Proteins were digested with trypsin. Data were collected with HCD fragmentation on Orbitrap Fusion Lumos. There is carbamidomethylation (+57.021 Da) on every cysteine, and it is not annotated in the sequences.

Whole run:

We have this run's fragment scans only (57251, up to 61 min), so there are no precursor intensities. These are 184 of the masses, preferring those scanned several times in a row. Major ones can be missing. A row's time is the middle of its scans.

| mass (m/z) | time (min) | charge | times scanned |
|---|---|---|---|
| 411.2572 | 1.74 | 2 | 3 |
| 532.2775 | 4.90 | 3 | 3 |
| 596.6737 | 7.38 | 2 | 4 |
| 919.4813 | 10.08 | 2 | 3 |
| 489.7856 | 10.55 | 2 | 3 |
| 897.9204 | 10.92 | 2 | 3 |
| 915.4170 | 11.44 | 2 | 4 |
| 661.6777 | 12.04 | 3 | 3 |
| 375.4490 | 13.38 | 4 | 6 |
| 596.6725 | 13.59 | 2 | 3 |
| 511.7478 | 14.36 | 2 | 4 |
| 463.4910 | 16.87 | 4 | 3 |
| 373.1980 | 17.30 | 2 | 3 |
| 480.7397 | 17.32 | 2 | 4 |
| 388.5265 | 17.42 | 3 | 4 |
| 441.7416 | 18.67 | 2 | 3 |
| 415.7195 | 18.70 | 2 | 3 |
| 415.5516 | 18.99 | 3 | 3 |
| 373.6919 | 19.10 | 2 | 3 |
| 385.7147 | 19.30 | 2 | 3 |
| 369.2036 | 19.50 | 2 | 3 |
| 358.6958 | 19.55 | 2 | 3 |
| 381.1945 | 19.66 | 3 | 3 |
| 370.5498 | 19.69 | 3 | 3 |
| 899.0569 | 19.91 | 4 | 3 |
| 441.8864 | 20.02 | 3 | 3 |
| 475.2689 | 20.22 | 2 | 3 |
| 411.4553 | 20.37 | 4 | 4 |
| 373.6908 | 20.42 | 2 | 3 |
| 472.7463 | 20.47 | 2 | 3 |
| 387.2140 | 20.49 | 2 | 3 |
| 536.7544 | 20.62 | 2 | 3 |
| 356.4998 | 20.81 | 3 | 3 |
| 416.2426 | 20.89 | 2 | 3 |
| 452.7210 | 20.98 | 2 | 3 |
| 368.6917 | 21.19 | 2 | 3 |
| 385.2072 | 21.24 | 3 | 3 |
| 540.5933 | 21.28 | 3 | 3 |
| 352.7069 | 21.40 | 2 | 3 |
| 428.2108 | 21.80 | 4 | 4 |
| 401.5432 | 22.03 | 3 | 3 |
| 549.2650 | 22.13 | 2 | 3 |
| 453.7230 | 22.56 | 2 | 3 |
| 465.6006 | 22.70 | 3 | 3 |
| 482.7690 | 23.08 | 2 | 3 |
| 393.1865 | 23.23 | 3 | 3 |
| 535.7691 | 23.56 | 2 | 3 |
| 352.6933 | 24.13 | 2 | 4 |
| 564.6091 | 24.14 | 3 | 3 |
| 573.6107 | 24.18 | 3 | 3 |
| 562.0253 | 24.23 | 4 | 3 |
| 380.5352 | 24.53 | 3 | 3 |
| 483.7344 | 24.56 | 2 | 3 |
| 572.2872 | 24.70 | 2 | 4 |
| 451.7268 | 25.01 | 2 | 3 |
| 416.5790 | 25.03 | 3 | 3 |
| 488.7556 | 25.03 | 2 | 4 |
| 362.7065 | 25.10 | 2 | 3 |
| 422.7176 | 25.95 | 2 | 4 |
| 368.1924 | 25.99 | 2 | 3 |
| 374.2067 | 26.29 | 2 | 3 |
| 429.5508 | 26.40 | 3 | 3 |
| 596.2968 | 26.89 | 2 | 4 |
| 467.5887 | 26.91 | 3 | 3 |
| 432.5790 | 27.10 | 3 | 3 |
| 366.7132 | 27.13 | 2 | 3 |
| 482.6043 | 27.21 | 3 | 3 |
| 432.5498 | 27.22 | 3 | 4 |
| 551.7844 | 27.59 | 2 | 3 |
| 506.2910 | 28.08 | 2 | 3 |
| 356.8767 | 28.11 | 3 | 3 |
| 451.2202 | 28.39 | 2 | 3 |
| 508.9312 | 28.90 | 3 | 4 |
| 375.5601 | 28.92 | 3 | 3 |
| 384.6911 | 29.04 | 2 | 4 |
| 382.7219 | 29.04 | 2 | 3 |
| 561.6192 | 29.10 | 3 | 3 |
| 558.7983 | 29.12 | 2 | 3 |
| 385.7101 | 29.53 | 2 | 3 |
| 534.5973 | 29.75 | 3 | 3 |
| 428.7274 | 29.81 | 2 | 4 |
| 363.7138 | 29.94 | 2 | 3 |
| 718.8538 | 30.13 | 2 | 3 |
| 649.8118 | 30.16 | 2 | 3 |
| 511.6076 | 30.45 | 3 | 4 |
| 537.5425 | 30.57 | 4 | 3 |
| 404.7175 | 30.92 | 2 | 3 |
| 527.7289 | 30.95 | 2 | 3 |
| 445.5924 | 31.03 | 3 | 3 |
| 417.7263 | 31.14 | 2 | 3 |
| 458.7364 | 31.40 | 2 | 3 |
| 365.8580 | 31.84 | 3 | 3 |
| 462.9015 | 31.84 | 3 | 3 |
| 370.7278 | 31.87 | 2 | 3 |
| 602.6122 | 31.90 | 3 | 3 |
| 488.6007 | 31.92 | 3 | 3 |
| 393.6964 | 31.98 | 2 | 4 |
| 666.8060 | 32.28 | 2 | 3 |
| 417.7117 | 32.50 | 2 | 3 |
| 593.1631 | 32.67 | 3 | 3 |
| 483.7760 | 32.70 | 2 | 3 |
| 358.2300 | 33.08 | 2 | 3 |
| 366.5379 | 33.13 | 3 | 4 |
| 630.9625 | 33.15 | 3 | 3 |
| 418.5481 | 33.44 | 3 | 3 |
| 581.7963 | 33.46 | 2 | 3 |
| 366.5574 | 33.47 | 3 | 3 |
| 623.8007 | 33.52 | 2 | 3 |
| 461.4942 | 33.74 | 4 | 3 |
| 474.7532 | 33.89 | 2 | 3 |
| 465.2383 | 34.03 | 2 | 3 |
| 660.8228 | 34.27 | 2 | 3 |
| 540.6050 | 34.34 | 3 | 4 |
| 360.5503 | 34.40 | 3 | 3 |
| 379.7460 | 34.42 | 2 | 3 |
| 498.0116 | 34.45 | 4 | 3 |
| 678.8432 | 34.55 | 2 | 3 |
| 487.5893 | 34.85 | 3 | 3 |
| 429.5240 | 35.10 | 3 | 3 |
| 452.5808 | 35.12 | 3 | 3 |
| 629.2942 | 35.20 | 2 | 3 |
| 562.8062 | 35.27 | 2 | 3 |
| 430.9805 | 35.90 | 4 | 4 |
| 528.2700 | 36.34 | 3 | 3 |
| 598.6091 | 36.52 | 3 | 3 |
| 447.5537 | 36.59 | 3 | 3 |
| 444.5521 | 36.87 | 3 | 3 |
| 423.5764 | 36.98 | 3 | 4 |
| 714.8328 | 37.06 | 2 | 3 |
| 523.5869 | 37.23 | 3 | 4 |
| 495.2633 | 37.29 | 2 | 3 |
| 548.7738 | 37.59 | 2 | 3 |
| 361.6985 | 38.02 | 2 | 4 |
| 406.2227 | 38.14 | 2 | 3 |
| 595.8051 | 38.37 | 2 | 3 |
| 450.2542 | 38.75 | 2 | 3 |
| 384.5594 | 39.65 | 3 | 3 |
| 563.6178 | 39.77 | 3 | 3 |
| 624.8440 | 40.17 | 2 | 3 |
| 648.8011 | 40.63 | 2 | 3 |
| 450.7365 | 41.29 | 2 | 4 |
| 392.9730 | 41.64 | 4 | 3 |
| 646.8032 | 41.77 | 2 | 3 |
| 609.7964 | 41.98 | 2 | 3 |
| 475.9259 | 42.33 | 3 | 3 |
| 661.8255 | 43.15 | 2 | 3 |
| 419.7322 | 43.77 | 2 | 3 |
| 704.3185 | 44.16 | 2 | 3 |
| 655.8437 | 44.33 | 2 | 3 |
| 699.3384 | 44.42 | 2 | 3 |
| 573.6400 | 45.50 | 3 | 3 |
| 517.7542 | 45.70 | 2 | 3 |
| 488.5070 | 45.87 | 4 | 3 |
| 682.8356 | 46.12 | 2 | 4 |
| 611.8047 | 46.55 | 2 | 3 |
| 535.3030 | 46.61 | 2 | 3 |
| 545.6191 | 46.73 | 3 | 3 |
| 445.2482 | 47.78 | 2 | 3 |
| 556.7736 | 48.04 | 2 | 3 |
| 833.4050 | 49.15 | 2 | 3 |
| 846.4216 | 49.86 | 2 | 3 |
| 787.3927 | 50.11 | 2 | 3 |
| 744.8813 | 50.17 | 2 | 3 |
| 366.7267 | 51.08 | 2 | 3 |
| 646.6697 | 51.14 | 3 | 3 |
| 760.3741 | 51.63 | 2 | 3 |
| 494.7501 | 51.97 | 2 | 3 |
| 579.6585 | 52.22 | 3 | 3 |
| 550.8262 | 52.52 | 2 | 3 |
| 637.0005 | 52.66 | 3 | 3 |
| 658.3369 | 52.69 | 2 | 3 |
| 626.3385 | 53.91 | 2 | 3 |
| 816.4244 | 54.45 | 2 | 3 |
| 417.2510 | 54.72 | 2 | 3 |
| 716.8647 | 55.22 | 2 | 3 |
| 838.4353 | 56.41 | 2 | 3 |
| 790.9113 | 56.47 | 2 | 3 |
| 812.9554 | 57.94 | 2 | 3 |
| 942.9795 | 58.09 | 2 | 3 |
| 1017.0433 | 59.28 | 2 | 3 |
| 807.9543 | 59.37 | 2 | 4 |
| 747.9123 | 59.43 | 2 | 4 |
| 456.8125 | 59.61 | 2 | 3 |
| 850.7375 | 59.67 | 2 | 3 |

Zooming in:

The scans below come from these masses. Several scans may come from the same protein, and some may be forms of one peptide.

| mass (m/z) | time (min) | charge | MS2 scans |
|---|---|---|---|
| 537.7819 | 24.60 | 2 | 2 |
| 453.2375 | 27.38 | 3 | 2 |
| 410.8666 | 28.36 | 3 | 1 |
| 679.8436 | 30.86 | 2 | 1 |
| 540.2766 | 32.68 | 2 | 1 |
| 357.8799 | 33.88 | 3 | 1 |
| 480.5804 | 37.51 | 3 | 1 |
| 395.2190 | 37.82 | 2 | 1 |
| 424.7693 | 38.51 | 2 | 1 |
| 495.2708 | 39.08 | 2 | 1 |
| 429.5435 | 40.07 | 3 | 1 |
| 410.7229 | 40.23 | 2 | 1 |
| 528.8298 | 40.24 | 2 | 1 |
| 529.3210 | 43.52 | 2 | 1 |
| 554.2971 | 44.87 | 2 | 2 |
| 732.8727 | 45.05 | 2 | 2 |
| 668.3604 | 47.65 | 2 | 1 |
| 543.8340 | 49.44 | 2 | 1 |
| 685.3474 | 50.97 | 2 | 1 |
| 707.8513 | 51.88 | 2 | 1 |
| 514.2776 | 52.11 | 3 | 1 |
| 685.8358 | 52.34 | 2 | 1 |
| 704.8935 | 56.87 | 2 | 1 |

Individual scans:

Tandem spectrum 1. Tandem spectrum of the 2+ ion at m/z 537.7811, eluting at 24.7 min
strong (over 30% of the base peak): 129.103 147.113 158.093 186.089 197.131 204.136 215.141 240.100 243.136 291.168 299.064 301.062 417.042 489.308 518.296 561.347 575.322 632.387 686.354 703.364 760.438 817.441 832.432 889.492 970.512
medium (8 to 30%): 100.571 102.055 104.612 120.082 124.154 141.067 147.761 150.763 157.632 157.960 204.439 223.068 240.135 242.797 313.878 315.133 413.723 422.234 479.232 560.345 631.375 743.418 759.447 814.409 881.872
Ions assigned: 575.322 -> y6 | 215.141 -> a2 | 291.168 -> y3 | 832.432 -> y8 | 686.354 -> y7-NH3 | 129.103 -> y1-H2O | 518.296 -> y5 | 204.136 -> y2 | 243.136 -> b2 | 147.113 -> y1 | 102.055 -> a1 | 315.133 -> int. EQG | 814.409 -> y8-H2O
Putative IDs:
- ELEQGNISGK, 99%

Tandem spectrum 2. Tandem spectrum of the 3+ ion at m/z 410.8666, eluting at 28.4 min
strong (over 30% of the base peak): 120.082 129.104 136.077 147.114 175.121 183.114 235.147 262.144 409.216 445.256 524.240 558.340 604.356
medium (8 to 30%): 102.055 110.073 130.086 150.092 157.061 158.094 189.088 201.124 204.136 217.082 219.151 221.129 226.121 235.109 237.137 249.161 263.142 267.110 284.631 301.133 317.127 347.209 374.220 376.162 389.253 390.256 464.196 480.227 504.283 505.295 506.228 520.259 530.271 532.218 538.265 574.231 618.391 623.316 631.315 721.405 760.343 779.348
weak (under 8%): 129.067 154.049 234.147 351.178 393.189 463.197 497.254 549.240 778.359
Ions assigned: 120.082 -> imm. F | 409.216 -> y3 | 262.144 -> y2 | 147.114 -> y1 | 524.240 -> y4 | 129.104 -> y1-H2O | 110.073 -> imm. H | 130.086 -> y1-NH3 | 480.227 -> b4 | 102.055 -> imm. E | 506.228 -> y4-H2O | 623.316 -> y5 | 463.197 -> b4-NH3 | 351.178 -> b3
Putative IDs:
- NVHEQVDFDK, 99%

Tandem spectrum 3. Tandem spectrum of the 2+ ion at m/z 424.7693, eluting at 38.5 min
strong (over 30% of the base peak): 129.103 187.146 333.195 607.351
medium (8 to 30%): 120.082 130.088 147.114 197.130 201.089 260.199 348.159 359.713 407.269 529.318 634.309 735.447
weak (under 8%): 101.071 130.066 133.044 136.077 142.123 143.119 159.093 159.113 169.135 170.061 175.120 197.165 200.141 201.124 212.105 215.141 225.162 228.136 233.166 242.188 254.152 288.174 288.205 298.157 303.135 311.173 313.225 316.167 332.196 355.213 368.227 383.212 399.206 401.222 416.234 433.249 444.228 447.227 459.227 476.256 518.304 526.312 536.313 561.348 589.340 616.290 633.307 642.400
Ions assigned: 129.103 -> y1-H2O | 607.351 -> y5 | 348.159 -> int. AEF | 147.114 -> y1 | 735.447 -> y6 | 120.082 -> imm. F | 359.713 -> y6-NH3^2 | 130.088 -> y1-NH3 | 407.269 -> y3 | 260.199 -> y2 | 589.340 -> b5 | 368.227 -> y6^2 | 536.313 -> y4 | 242.188 -> b2 | 476.256 -> int. KAEF | 561.348 -> a5 | 518.304 -> y4-H2O | 225.162 -> b2-NH3 | 313.225 -> b3
Putative IDs:
- LKAEFLK, 99%

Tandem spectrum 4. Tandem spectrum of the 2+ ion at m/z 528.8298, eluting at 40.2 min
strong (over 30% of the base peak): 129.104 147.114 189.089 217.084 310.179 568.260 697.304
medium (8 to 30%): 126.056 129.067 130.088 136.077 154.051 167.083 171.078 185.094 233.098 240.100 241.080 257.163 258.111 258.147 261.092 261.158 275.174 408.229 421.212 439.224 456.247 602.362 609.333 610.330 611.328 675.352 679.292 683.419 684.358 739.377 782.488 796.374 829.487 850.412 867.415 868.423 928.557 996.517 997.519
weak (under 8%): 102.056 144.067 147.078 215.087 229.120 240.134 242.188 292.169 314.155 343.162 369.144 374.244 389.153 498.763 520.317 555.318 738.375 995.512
Ions assigned: 129.104 -> y1-H2O | 147.114 -> y1 | 829.487 -> y7 | 130.088 -> y1-NH3 | 258.147 -> y2-NH3 | 683.419 -> b6 | 928.557 -> y8 | 782.488 -> b7 | 275.174 -> y2 | 257.163 -> y2-H2O | 602.362 -> y5 | 520.317 -> prec-NH3^2 | 374.244 -> y3
Putative IDs:
- KVNIDLVQK, 99%
Probable second peptide in the scan: SEEQLKEEGIEYK, 3+, precursor 527.93. Ions: 217.084 -> b2 | 310.179 -> y2 | 439.224 -> y3 | 609.333 -> y5 | 738.375 -> y6 | 867.415 -> y7 | 995.512 -> y8

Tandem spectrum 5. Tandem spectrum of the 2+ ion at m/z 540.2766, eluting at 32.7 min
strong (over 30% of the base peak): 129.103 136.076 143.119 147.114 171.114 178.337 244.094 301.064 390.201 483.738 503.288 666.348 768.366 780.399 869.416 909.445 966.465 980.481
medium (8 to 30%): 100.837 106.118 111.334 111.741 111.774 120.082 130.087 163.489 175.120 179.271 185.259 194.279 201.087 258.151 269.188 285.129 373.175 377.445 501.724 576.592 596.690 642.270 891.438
Ions assigned: 390.201 -> y3 | 143.119 -> a2 | 980.481 -> y8 | 909.445 -> y7 | 503.288 -> y4 | 171.114 -> b2 | 780.399 -> y6 | 136.076 -> imm. Y | 129.103 -> y1-H2O | 666.348 -> y5 | 244.094 -> int. EN | 147.114 -> y1 | 891.438 -> y7-H2O | 258.151 -> y2-H2O | 373.175 -> y3-NH3 | 130.087 -> y1-NH3 | 201.087 -> int. AE
Putative IDs:
- VAENYINEK, 99%

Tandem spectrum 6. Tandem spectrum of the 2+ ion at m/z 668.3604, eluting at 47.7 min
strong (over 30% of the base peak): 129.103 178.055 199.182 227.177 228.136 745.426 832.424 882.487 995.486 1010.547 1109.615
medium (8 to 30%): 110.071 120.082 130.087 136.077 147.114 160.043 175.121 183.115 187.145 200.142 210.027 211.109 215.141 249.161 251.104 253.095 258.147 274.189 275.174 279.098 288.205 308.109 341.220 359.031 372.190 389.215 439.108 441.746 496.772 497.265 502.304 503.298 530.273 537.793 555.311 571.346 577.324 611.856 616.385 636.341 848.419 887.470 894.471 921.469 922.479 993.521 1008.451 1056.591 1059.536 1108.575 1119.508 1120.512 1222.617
Ions assigned: 228.136 -> b2 | 995.486 -> y8 | 832.424 -> y7 | 129.103 -> y1-H2O | 389.215 -> y3 | 200.142 -> a2 | 136.077 -> imm. Y | 1108.575 -> y9 | 147.114 -> y1 | 502.304 -> y4 | 211.109 -> b2-NH3 | 341.220 -> b3 | 130.087 -> y1-NH3 | 372.190 -> y3-NH3 | 1222.617 -> y10 | 275.174 -> y2 | 258.147 -> y2-NH3
Putative IDs:
- INIYSNEINQK, 90%

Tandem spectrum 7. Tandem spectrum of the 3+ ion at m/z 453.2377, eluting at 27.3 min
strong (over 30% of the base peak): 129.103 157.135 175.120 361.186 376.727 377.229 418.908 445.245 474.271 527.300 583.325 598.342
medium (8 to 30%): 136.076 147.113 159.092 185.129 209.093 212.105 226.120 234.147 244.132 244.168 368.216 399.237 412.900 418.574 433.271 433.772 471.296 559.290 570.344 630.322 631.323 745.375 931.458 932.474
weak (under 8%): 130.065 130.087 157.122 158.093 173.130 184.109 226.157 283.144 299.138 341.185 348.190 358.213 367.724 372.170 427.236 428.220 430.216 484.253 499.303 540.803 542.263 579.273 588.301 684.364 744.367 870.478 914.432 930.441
Ions assigned: 157.135 -> a2 | 129.103 -> y1-H2O | 445.245 -> y4 | 234.147 -> y2 | 159.092 -> imm. W | 559.290 -> y5 | 185.129 -> b2 | 147.113 -> y1 | 630.322 -> y6 | 428.220 -> y4-NH3 | 348.190 -> y3 | 744.367 -> y7 | 427.236 -> y4-H2O | 930.441 -> y8 | 130.087 -> y1-NH3 | 542.263 -> y5-NH3
Putative IDs:
- AIDKWNANPNSK, 99%

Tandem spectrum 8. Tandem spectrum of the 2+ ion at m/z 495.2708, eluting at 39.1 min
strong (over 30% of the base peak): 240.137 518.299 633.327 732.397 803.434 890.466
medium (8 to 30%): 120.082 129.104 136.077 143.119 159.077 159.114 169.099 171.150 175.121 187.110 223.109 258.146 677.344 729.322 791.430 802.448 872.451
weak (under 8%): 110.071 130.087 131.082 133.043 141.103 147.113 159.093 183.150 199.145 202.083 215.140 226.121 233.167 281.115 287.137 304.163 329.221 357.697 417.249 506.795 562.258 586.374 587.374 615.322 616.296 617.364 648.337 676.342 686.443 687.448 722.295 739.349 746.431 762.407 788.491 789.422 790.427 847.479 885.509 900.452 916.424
Ions assigned: 890.466 -> y8 | 803.434 -> y7 | 633.327 -> y5 | 732.397 -> y6 | 518.299 -> y4 | 240.137 -> b3-H2O | 175.121 -> y1 | 169.099 -> b2-H2O | 159.114 -> a2 | 187.110 -> b2 | 258.146 -> b3 | 872.451 -> y8-H2O | 159.077 -> int. SA | 287.137 -> y2-NH3 | 131.082 -> int. SA-CO | 417.249 -> y3 | 615.322 -> y5-H2O | 304.163 -> y2 | 616.296 -> y5-NH3 | 215.140 -> int. TI | 357.697 -> y6-H2O^2
Putative IDs:
- VSAVDTIQ[Deamidated]R, 99%

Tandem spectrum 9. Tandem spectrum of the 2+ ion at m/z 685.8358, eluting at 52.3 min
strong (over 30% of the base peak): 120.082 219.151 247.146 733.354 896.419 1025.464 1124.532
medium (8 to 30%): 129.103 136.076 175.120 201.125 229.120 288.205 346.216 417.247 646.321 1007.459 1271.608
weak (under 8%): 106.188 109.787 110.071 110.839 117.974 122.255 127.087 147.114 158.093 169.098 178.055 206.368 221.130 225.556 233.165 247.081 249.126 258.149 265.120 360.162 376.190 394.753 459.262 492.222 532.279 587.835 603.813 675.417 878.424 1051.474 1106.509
Ions assigned: 1025.464 -> y8 | 1124.532 -> y9 | 896.419 -> y7 | 247.146 -> b2 | 219.151 -> a2 | 733.354 -> y6 | 120.082 -> imm. F | 1007.459 -> y8-H2O | 288.205 -> y2 | 175.120 -> y1 | 229.120 -> int. VE | 417.247 -> y3 | 201.125 -> int. VE-CO | 646.321 -> y5 | 1271.608 -> y10 | 346.216 -> b3 | 136.076 -> imm. Y | 376.190 -> int. FVE | 532.279 -> y4 | 158.093 -> y1-NH3
Putative IDs:
- VFVEYSNDQ[Deamidated]IR, 99%

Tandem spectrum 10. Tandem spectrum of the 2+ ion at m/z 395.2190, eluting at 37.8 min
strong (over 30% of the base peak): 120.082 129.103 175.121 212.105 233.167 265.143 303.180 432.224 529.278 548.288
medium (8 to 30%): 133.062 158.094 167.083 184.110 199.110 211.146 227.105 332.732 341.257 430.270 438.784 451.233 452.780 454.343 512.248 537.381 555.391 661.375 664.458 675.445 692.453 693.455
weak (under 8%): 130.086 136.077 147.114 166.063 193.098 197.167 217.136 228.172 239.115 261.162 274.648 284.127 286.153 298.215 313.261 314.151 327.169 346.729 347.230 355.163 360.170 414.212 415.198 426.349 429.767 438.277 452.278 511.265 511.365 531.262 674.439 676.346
Ions assigned: 529.278 -> y5 | 120.082 -> imm. F | 432.224 -> y4 | 303.180 -> y3 | 233.167 -> a2 | 265.143 -> y5^2 | 175.121 -> y1 | 199.110 -> int. PE-CO | 512.248 -> y5-NH3 | 158.094 -> y1-NH3 | 227.105 -> int. PE | 511.265 -> y5-H2O | 286.153 -> y3-NH3 | 355.163 -> int. PEGA | 414.212 -> y4-H2O | 284.127 -> int. PEG | 261.162 -> b2 | 676.346 -> y6 | 415.198 -> y4-NH3
Putative IDs:
- LFPEGAR, 99%

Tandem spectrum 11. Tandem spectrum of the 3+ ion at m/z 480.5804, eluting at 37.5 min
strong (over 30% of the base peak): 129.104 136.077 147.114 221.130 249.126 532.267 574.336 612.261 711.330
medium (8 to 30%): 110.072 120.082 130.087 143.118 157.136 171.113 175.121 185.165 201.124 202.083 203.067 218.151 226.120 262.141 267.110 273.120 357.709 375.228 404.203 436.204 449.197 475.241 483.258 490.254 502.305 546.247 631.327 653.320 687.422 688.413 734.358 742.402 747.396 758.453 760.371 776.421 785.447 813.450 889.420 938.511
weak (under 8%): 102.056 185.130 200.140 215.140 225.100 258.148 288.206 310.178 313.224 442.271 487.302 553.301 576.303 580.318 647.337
Ions assigned: 129.104 -> y1-H2O | 147.114 -> y1 | 136.077 -> imm. Y | 130.087 -> y1-NH3 | 375.228 -> y3 | 262.141 -> y2 | 490.254 -> y4 | 653.320 -> y5 | 475.241 -> b8^2 | 200.140 -> b2 | 442.271 -> b4 | 102.056 -> imm. E | 313.224 -> b3 | 553.301 -> b5-H2O
Putative IDs:
- KALEETNYDLDK with an M+1 precursor, 99%

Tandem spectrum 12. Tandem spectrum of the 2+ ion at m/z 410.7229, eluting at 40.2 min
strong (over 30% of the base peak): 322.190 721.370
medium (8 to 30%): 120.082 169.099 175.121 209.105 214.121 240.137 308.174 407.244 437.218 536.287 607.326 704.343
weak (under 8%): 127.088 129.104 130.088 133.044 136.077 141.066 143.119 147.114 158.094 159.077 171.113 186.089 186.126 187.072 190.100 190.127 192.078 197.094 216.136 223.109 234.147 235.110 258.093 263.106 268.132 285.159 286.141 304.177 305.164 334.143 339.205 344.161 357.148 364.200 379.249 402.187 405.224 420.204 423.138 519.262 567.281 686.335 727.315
Ions assigned: 322.190 -> y2 | 721.370 -> y6 | 607.326 -> y5 | 437.218 -> y3 | 120.082 -> imm. F | 704.343 -> y6-NH3 | 214.121 -> b2 | 175.121 -> y1 | 536.287 -> y4 | 197.094 -> b2-NH3 | 158.094 -> y1-NH3 | 305.164 -> y2-NH3 | 285.159 -> b3 | 263.106 -> int. DF | 235.110 -> int. DF-CO | 186.126 -> a2 | 186.089 -> int. NA | 268.132 -> b3-NH3 | 286.141 -> int. AVD | 171.113 -> int. AV | 519.262 -> y4-NH3 | 143.119 -> int. AV-CO | 304.177 -> y2-H2O
Putative IDs:
- VNAVDFR, 99%
Probable second peptide in the scan: AHVVPCFDASK, 3+, precursor 410.87. Ions: 147.114 -> y1 | 209.105 -> b2 | 234.147 -> y2 | 308.174 -> b3 | 407.244 -> b4 | 567.281 -> y5 | 727.315 -> y6

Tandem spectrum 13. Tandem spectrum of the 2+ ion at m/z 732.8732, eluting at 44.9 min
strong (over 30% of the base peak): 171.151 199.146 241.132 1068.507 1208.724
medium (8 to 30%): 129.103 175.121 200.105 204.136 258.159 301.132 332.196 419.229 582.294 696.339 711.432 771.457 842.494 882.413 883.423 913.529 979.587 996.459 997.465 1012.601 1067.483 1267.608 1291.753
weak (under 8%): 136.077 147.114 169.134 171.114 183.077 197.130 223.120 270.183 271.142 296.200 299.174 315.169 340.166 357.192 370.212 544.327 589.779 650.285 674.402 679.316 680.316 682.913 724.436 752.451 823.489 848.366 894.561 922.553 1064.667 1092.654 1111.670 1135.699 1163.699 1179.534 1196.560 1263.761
Ions assigned: 171.151 -> a2 | 199.146 -> b2 | 419.229 -> y4 | 696.339 -> y6 | 204.136 -> y2 | 582.294 -> y5 | 332.196 -> y3 | 996.459 -> y8 | 129.103 -> y1-H2O | 882.413 -> y7 | 270.183 -> b3 | 315.169 -> y3-NH3 | 299.174 -> int. VAQ | 271.142 -> int. AQA | 136.077 -> imm. Y | 370.212 -> int. VAQA | 679.316 -> y6-NH3 | 147.114 -> y1
Putative IDs:
- VVAQANWNYSQGK, 99%

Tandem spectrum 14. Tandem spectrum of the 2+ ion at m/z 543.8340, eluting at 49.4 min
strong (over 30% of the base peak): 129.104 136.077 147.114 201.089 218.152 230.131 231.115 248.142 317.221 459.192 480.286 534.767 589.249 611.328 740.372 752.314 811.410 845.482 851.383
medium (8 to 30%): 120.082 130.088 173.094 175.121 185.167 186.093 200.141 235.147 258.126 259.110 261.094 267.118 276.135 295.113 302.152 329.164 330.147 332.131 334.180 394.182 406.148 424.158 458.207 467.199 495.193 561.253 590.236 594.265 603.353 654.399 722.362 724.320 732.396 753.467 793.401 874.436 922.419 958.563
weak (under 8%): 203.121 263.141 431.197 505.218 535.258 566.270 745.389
Ions assigned: 845.482 -> y7 | 732.396 -> y6 | 958.563 -> y8 | 603.353 -> y5 | 175.121 -> y1
Putative IDs:
- KIIELSIDR, 90%
Probable second peptide in the scan: QFAEMYVAK, 2+, precursor 543.77. Ions: 147.114 -> y1 | 218.152 -> y2 | 276.135 -> b2 | 317.221 -> y3 | 480.286 -> y4 | 611.328 -> y5 | 740.372 -> y6 | 811.410 -> y7

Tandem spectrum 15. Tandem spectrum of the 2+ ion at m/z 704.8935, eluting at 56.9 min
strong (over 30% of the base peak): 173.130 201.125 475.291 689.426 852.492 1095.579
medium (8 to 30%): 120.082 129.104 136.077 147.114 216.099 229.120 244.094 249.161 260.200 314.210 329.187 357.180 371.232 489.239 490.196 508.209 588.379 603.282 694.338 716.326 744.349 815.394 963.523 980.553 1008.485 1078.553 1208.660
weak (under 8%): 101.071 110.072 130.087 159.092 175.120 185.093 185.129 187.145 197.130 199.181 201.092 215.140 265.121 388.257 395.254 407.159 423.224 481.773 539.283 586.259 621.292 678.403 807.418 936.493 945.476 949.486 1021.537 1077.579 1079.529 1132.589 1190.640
Ions assigned: 173.130 -> a2 | 1095.579 -> y9 | 201.125 -> b2 | 852.492 -> y7 | 475.291 -> y4 | 689.426 -> y6 | 980.553 -> y8 | 1208.660 -> y10 | 147.114 -> y1 | 129.104 -> y1-H2O | 963.523 -> y8-NH3 | 588.379 -> y5 | 136.077 -> imm. Y | 260.200 -> y2 | 244.094 -> int. DQ | 1078.553 -> y9-NH3 | 229.120 -> int. ID | 216.099 -> int. SQ | 357.180 -> int. IDQ | 508.209 -> int. DQYT | 314.210 -> b3 | 371.232 -> y3-NH3 | 329.187 -> int. ISQ | 130.087 -> y1-NH3 | 1077.579 -> y9-H2O | 215.140 -> int. TI | 481.773 -> y8-H2O^2 | 388.257 -> y3 | 1021.537 -> b9 | 407.159 -> int. DQY | 187.145 -> int. TI-CO | 101.071 -> imm. Q | 539.283 -> b5-H2O | 265.121 -> int. YT | 197.130 -> int. TI-H2O
Putative IDs:
- SLIDQYTISQLK, 99%

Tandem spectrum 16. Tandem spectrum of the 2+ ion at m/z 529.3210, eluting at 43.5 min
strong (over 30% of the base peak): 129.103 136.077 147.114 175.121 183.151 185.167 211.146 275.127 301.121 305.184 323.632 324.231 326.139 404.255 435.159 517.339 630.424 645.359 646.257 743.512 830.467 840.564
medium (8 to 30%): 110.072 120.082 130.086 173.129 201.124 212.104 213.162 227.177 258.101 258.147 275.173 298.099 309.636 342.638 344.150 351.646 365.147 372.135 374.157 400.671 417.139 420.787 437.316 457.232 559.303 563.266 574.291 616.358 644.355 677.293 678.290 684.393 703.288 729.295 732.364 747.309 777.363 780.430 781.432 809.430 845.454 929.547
Relative to scan 4, this peptide measures about 0.98 Da heavier. Shared peaks include scan 4's y1 and y2. Shifted by that mass: that scan's b6 to 684.393, y7 to 830.467, y8 to 929.547.
Ions assigned: 129.103 -> y1-H2O | 830.467 -> y7 | 147.114 -> y1 | 211.146 -> b2-NH3 | 258.147 -> y2-NH3 | 929.547 -> y8 | 130.086 -> y1-NH3 | 275.173 -> y2 | 684.393 -> b6
Putative IDs:
- KVN[Deamidated]IDLVQK, 75%

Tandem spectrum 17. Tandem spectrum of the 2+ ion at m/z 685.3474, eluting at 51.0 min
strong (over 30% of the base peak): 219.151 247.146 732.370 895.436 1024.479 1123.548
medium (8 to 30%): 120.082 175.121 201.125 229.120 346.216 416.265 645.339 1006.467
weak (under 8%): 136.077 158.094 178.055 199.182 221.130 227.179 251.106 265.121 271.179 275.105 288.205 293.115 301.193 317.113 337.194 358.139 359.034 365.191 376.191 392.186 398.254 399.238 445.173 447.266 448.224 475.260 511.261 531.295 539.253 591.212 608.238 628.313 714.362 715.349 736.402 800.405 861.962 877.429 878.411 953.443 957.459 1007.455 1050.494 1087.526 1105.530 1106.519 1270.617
Against scan 9, the neutral mass is about 0.98 Da lighter. Shared peaks include scan 9's b2, b3, y1 and y2. Moved by the same mass: scan 9's y3 to 416.265, y4 to 531.295, y5 to 645.339, y6 to 732.370, y7 to 895.436.
Ions assigned: 1024.479 -> y8 | 895.436 -> y7 | 1123.548 -> y9 | 219.151 -> a2 | 247.146 -> b2 | 732.370 -> y6 | 120.082 -> imm. F | 416.265 -> y3 | 229.120 -> int. VE | 645.339 -> y5 | 1006.467 -> y8-H2O | 175.121 -> y1 | 346.216 -> b3 | 201.125 -> int. VE-CO | 1270.617 -> y10 | 531.295 -> y4 | 376.191 -> int. FVE | 878.411 -> y7-NH3 | 136.077 -> imm. Y | 1007.455 -> y8-NH3 | 288.205 -> y2 | 392.186 -> int. VEY | 715.349 -> y6-NH3 | 1106.519 -> y9-NH3 | 475.260 -> b4 | 877.429 -> y7-H2O | 265.121 -> int. EY-CO | 1105.530 -> y9-H2O | 628.313 -> y5-NH3 | 293.115 -> int. EY | 399.238 -> y3-NH3 | 447.266 -> a4 | 448.224 -> y7^2 | 539.253 -> int. FVEY | 714.362 -> y6-H2O | 398.254 -> y3-H2O | 358.139 -> int. NDQ | 445.173 -> int. SNDQ | 158.094 -> y1-NH3 | 251.106 -> int. YS | 271.179 -> y2-NH3 | 317.113 -> int. SND | 275.105 -> int. EY-H2O
Putative IDs:
- VFVEYSNDQIR, 99%

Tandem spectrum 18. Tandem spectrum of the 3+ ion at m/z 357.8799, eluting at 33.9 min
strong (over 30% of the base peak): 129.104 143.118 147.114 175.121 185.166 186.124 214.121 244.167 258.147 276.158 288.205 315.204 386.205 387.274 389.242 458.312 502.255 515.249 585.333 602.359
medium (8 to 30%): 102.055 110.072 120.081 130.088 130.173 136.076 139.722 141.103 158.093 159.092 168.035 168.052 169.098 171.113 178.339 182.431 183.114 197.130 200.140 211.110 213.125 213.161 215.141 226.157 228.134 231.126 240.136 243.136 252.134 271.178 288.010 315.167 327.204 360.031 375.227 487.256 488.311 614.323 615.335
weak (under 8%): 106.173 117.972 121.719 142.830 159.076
Ions assigned: 458.312 -> y4 | 175.121 -> y1 | 387.274 -> y3 | 288.205 -> y2 | 515.249 -> b5 | 386.205 -> b4 | 183.114 -> b2-NH3 | 271.178 -> y2-NH3 | 158.093 -> y1-NH3 | 614.323 -> b6 | 487.256 -> a5 | 102.055 -> imm. E | 200.140 -> b2 | 315.167 -> b3
Putative IDs:
- KADAEVAVLR, 99%

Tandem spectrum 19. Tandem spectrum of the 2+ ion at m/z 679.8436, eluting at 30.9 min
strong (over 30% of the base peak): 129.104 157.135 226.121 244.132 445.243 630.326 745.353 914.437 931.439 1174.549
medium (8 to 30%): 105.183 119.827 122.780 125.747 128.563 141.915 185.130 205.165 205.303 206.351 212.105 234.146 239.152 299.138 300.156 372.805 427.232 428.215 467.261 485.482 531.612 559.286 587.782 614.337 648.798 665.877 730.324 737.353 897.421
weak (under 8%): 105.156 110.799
Against scan 7, the neutral mass is about 0.98 Da heavier. Recurring here: scan 7's b2, y2, y4, y5 and y6. Shifted by that mass: scan 7's y7 to 745.353, y8 to 931.439.
Ions assigned: 445.243 -> y4 | 745.353 -> y7 | 931.439 -> y8 | 129.104 -> y1-H2O | 157.135 -> a2 | 244.132 -> int. DK | 630.326 -> y6 | 1174.549 -> y10 | 914.437 -> b8 | 614.337 -> b5 | 428.215 -> y4-NH3 | 212.105 -> int. NP | 234.146 -> y2 | 587.782 -> y10^2 | 559.286 -> y5 | 185.130 -> b2 | 897.421 -> b8-NH3 | 300.156 -> b3 | 427.232 -> y4-H2O | 299.138 -> int. PNS
Putative IDs:
- AIDKWN[Deamidated]ANPNSK, 98%

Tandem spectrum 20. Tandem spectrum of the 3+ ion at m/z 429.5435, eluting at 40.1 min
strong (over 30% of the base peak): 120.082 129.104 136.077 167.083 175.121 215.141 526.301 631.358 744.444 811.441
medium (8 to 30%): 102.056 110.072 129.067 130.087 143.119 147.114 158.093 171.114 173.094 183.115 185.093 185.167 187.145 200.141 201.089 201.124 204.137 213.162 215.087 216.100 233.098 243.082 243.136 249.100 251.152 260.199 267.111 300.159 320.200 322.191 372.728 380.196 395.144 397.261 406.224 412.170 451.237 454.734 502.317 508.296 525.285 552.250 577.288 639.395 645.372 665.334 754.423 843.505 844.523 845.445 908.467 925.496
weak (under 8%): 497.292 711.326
Ions assigned: 811.441 -> y7 | 526.301 -> y4 | 129.104 -> y1-H2O | 639.395 -> y5 | 130.087 -> y1-NH3 | 397.261 -> y3 | 147.114 -> y1 | 380.196 -> int. LEH | 233.098 -> a2 | 260.199 -> y2 | 102.056 -> a1 | 454.734 -> y8-NH3^2 | 243.082 -> b2-H2O | 110.072 -> imm. H | 925.496 -> y8 | 508.296 -> y4-H2O | 754.423 -> y6 | 406.224 -> y7^2 | 320.200 -> y5^2 | 908.467 -> y8-NH3
Putative IDs:
- EMTNGDLEHLK, 99%

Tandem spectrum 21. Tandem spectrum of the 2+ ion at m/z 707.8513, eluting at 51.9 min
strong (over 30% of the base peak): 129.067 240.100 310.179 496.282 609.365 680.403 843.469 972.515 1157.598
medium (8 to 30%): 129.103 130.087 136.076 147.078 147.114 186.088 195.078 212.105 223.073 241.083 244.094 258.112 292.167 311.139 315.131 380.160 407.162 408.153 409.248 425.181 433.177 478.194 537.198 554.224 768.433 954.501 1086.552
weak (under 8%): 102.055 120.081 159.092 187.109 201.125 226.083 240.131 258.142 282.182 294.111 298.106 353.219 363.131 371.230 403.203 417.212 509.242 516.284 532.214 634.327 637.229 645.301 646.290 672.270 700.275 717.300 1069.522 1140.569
Ions assigned: 240.100 -> b2-H2O | 310.179 -> y2 | 1157.598 -> y10 | 843.469 -> y7 | 680.403 -> y6 | 496.282 -> y4 | 609.365 -> y5 | 972.515 -> y8 | 1086.552 -> y9 | 258.112 -> b2 | 554.224 -> b5-H2O | 147.114 -> y1 | 311.139 -> b3-H2O | 129.103 -> y1-H2O | 409.248 -> y3 | 241.083 -> b2-NH3 | 136.076 -> imm. Y | 244.094 -> int. NE | 425.181 -> b4-H2O | 478.194 -> int. ANEY | 954.501 -> y8-H2O | 130.087 -> y1-NH3 | 186.088 -> int. AN | 315.131 -> int. ANE | 292.167 -> y2-H2O | 407.162 -> int. NEY | 634.327 -> y11-H2O^2 | 201.125 -> int. LS | 1140.569 -> y10-NH3 | 102.055 -> a1 | 371.230 -> int. ALSV | 1069.522 -> y9-NH3 | 226.083 -> int. NE-H2O | 187.109 -> int. SV | 717.300 -> b6-H2O
Putative IDs:
- EQANEYALSVYK, 99%

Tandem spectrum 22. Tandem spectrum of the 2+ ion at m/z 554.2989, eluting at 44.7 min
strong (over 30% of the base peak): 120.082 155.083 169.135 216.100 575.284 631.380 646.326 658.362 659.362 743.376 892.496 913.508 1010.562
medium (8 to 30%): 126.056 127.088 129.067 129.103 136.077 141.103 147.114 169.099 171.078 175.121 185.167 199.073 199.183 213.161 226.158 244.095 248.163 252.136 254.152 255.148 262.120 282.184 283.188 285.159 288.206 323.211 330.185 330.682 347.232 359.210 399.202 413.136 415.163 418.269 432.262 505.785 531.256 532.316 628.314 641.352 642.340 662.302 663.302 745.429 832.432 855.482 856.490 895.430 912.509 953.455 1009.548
Ions assigned: 120.082 -> imm. F | 216.100 -> b2 | 892.496 -> y8 | 631.380 -> y6 | 745.429 -> y7 | 248.163 -> y2 | 532.316 -> y5 | 129.103 -> y1-H2O | 147.114 -> y1 | 418.269 -> y4 | 285.159 -> int. VNA | 347.232 -> y3 | 399.202 -> int. NVNA | 199.073 -> b2-NH3
Putative IDs:
- TNFNVNAVTK, 99%

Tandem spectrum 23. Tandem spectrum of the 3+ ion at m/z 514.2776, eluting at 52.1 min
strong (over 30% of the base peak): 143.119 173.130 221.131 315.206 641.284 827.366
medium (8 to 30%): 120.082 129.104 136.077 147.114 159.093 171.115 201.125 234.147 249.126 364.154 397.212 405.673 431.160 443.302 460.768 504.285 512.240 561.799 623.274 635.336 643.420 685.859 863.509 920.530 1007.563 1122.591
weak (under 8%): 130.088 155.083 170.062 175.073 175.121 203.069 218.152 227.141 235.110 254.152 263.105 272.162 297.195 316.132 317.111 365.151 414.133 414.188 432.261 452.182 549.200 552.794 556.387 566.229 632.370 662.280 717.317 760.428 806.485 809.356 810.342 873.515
Ions assigned: 143.119 -> a2 | 221.131 -> int. TF-CO | 315.206 -> y3 | 1122.591 -> y11 | 643.420 -> y6 | 561.799 -> y11^2 | 171.115 -> b2 | 1007.563 -> y10 | 504.285 -> y10^2 | 920.530 -> y9 | 201.125 -> y2-NH3 | 129.104 -> y1-H2O | 136.077 -> imm. Y | 120.082 -> imm. F | 147.114 -> y1 | 635.336 -> y12^2 | 443.302 -> y4 | 249.126 -> int. TF | 863.509 -> y8 | 460.768 -> y9^2 | 685.859 -> y13^2 | 364.154 -> int. TFD | 806.485 -> y7 | 263.105 -> int. FD | 272.162 -> b3 | 556.387 -> y5 | 254.152 -> b3-H2O | 235.110 -> int. FD-CO | 552.794 -> y11-H2O^2 | 218.152 -> y2 | 130.088 -> y1-NH3 | 317.111 -> int. DSGG | 297.195 -> y3-H2O | 432.261 -> y8^2 | 365.151 -> int. SGGY | 203.069 -> int. DS | 175.073 -> int. DS-CO
Putative IDs:
- GITFDSGGYSLKPAK, 99%

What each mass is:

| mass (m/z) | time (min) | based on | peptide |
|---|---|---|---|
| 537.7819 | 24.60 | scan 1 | ELEQGNISGK |
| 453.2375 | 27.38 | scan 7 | AIDKWNANPNSK |
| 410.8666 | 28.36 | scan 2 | NVHEQVDFDK |
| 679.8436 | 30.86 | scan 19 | AIDKWN[Deamidated]ANPNSK |
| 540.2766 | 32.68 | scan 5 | VAENYINEK |
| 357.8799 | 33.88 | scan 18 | KADAEVAVLR |
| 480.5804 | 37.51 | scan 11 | KALEETNYDLDK with an M+1 precursor |
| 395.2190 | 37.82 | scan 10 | LFPEGAR |
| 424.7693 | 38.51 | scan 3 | LKAEFLK |
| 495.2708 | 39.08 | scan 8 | VSAVDTIQ[Deamidated]R |
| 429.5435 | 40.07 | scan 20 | EMTNGDLEHLK |
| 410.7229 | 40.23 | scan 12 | VNAVDFR |
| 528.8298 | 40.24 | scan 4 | KVNIDLVQK |
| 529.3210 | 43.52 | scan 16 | KVN[Deamidated]IDLVQK (uncertain) |
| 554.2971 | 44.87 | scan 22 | TNFNVNAVTK |
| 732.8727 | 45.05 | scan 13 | VVAQANWNYSQGK |
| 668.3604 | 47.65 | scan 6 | INIYSNEINQK |
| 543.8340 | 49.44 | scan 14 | KIIELSIDR |
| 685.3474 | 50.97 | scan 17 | VFVEYSNDQIR |
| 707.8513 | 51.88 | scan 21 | EQANEYALSVYK |
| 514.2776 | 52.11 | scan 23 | GITFDSGGYSLKPAK |
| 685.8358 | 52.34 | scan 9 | VFVEYSNDQ[Deamidated]IR |
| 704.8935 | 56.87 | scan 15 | SLIDQYTISQLK |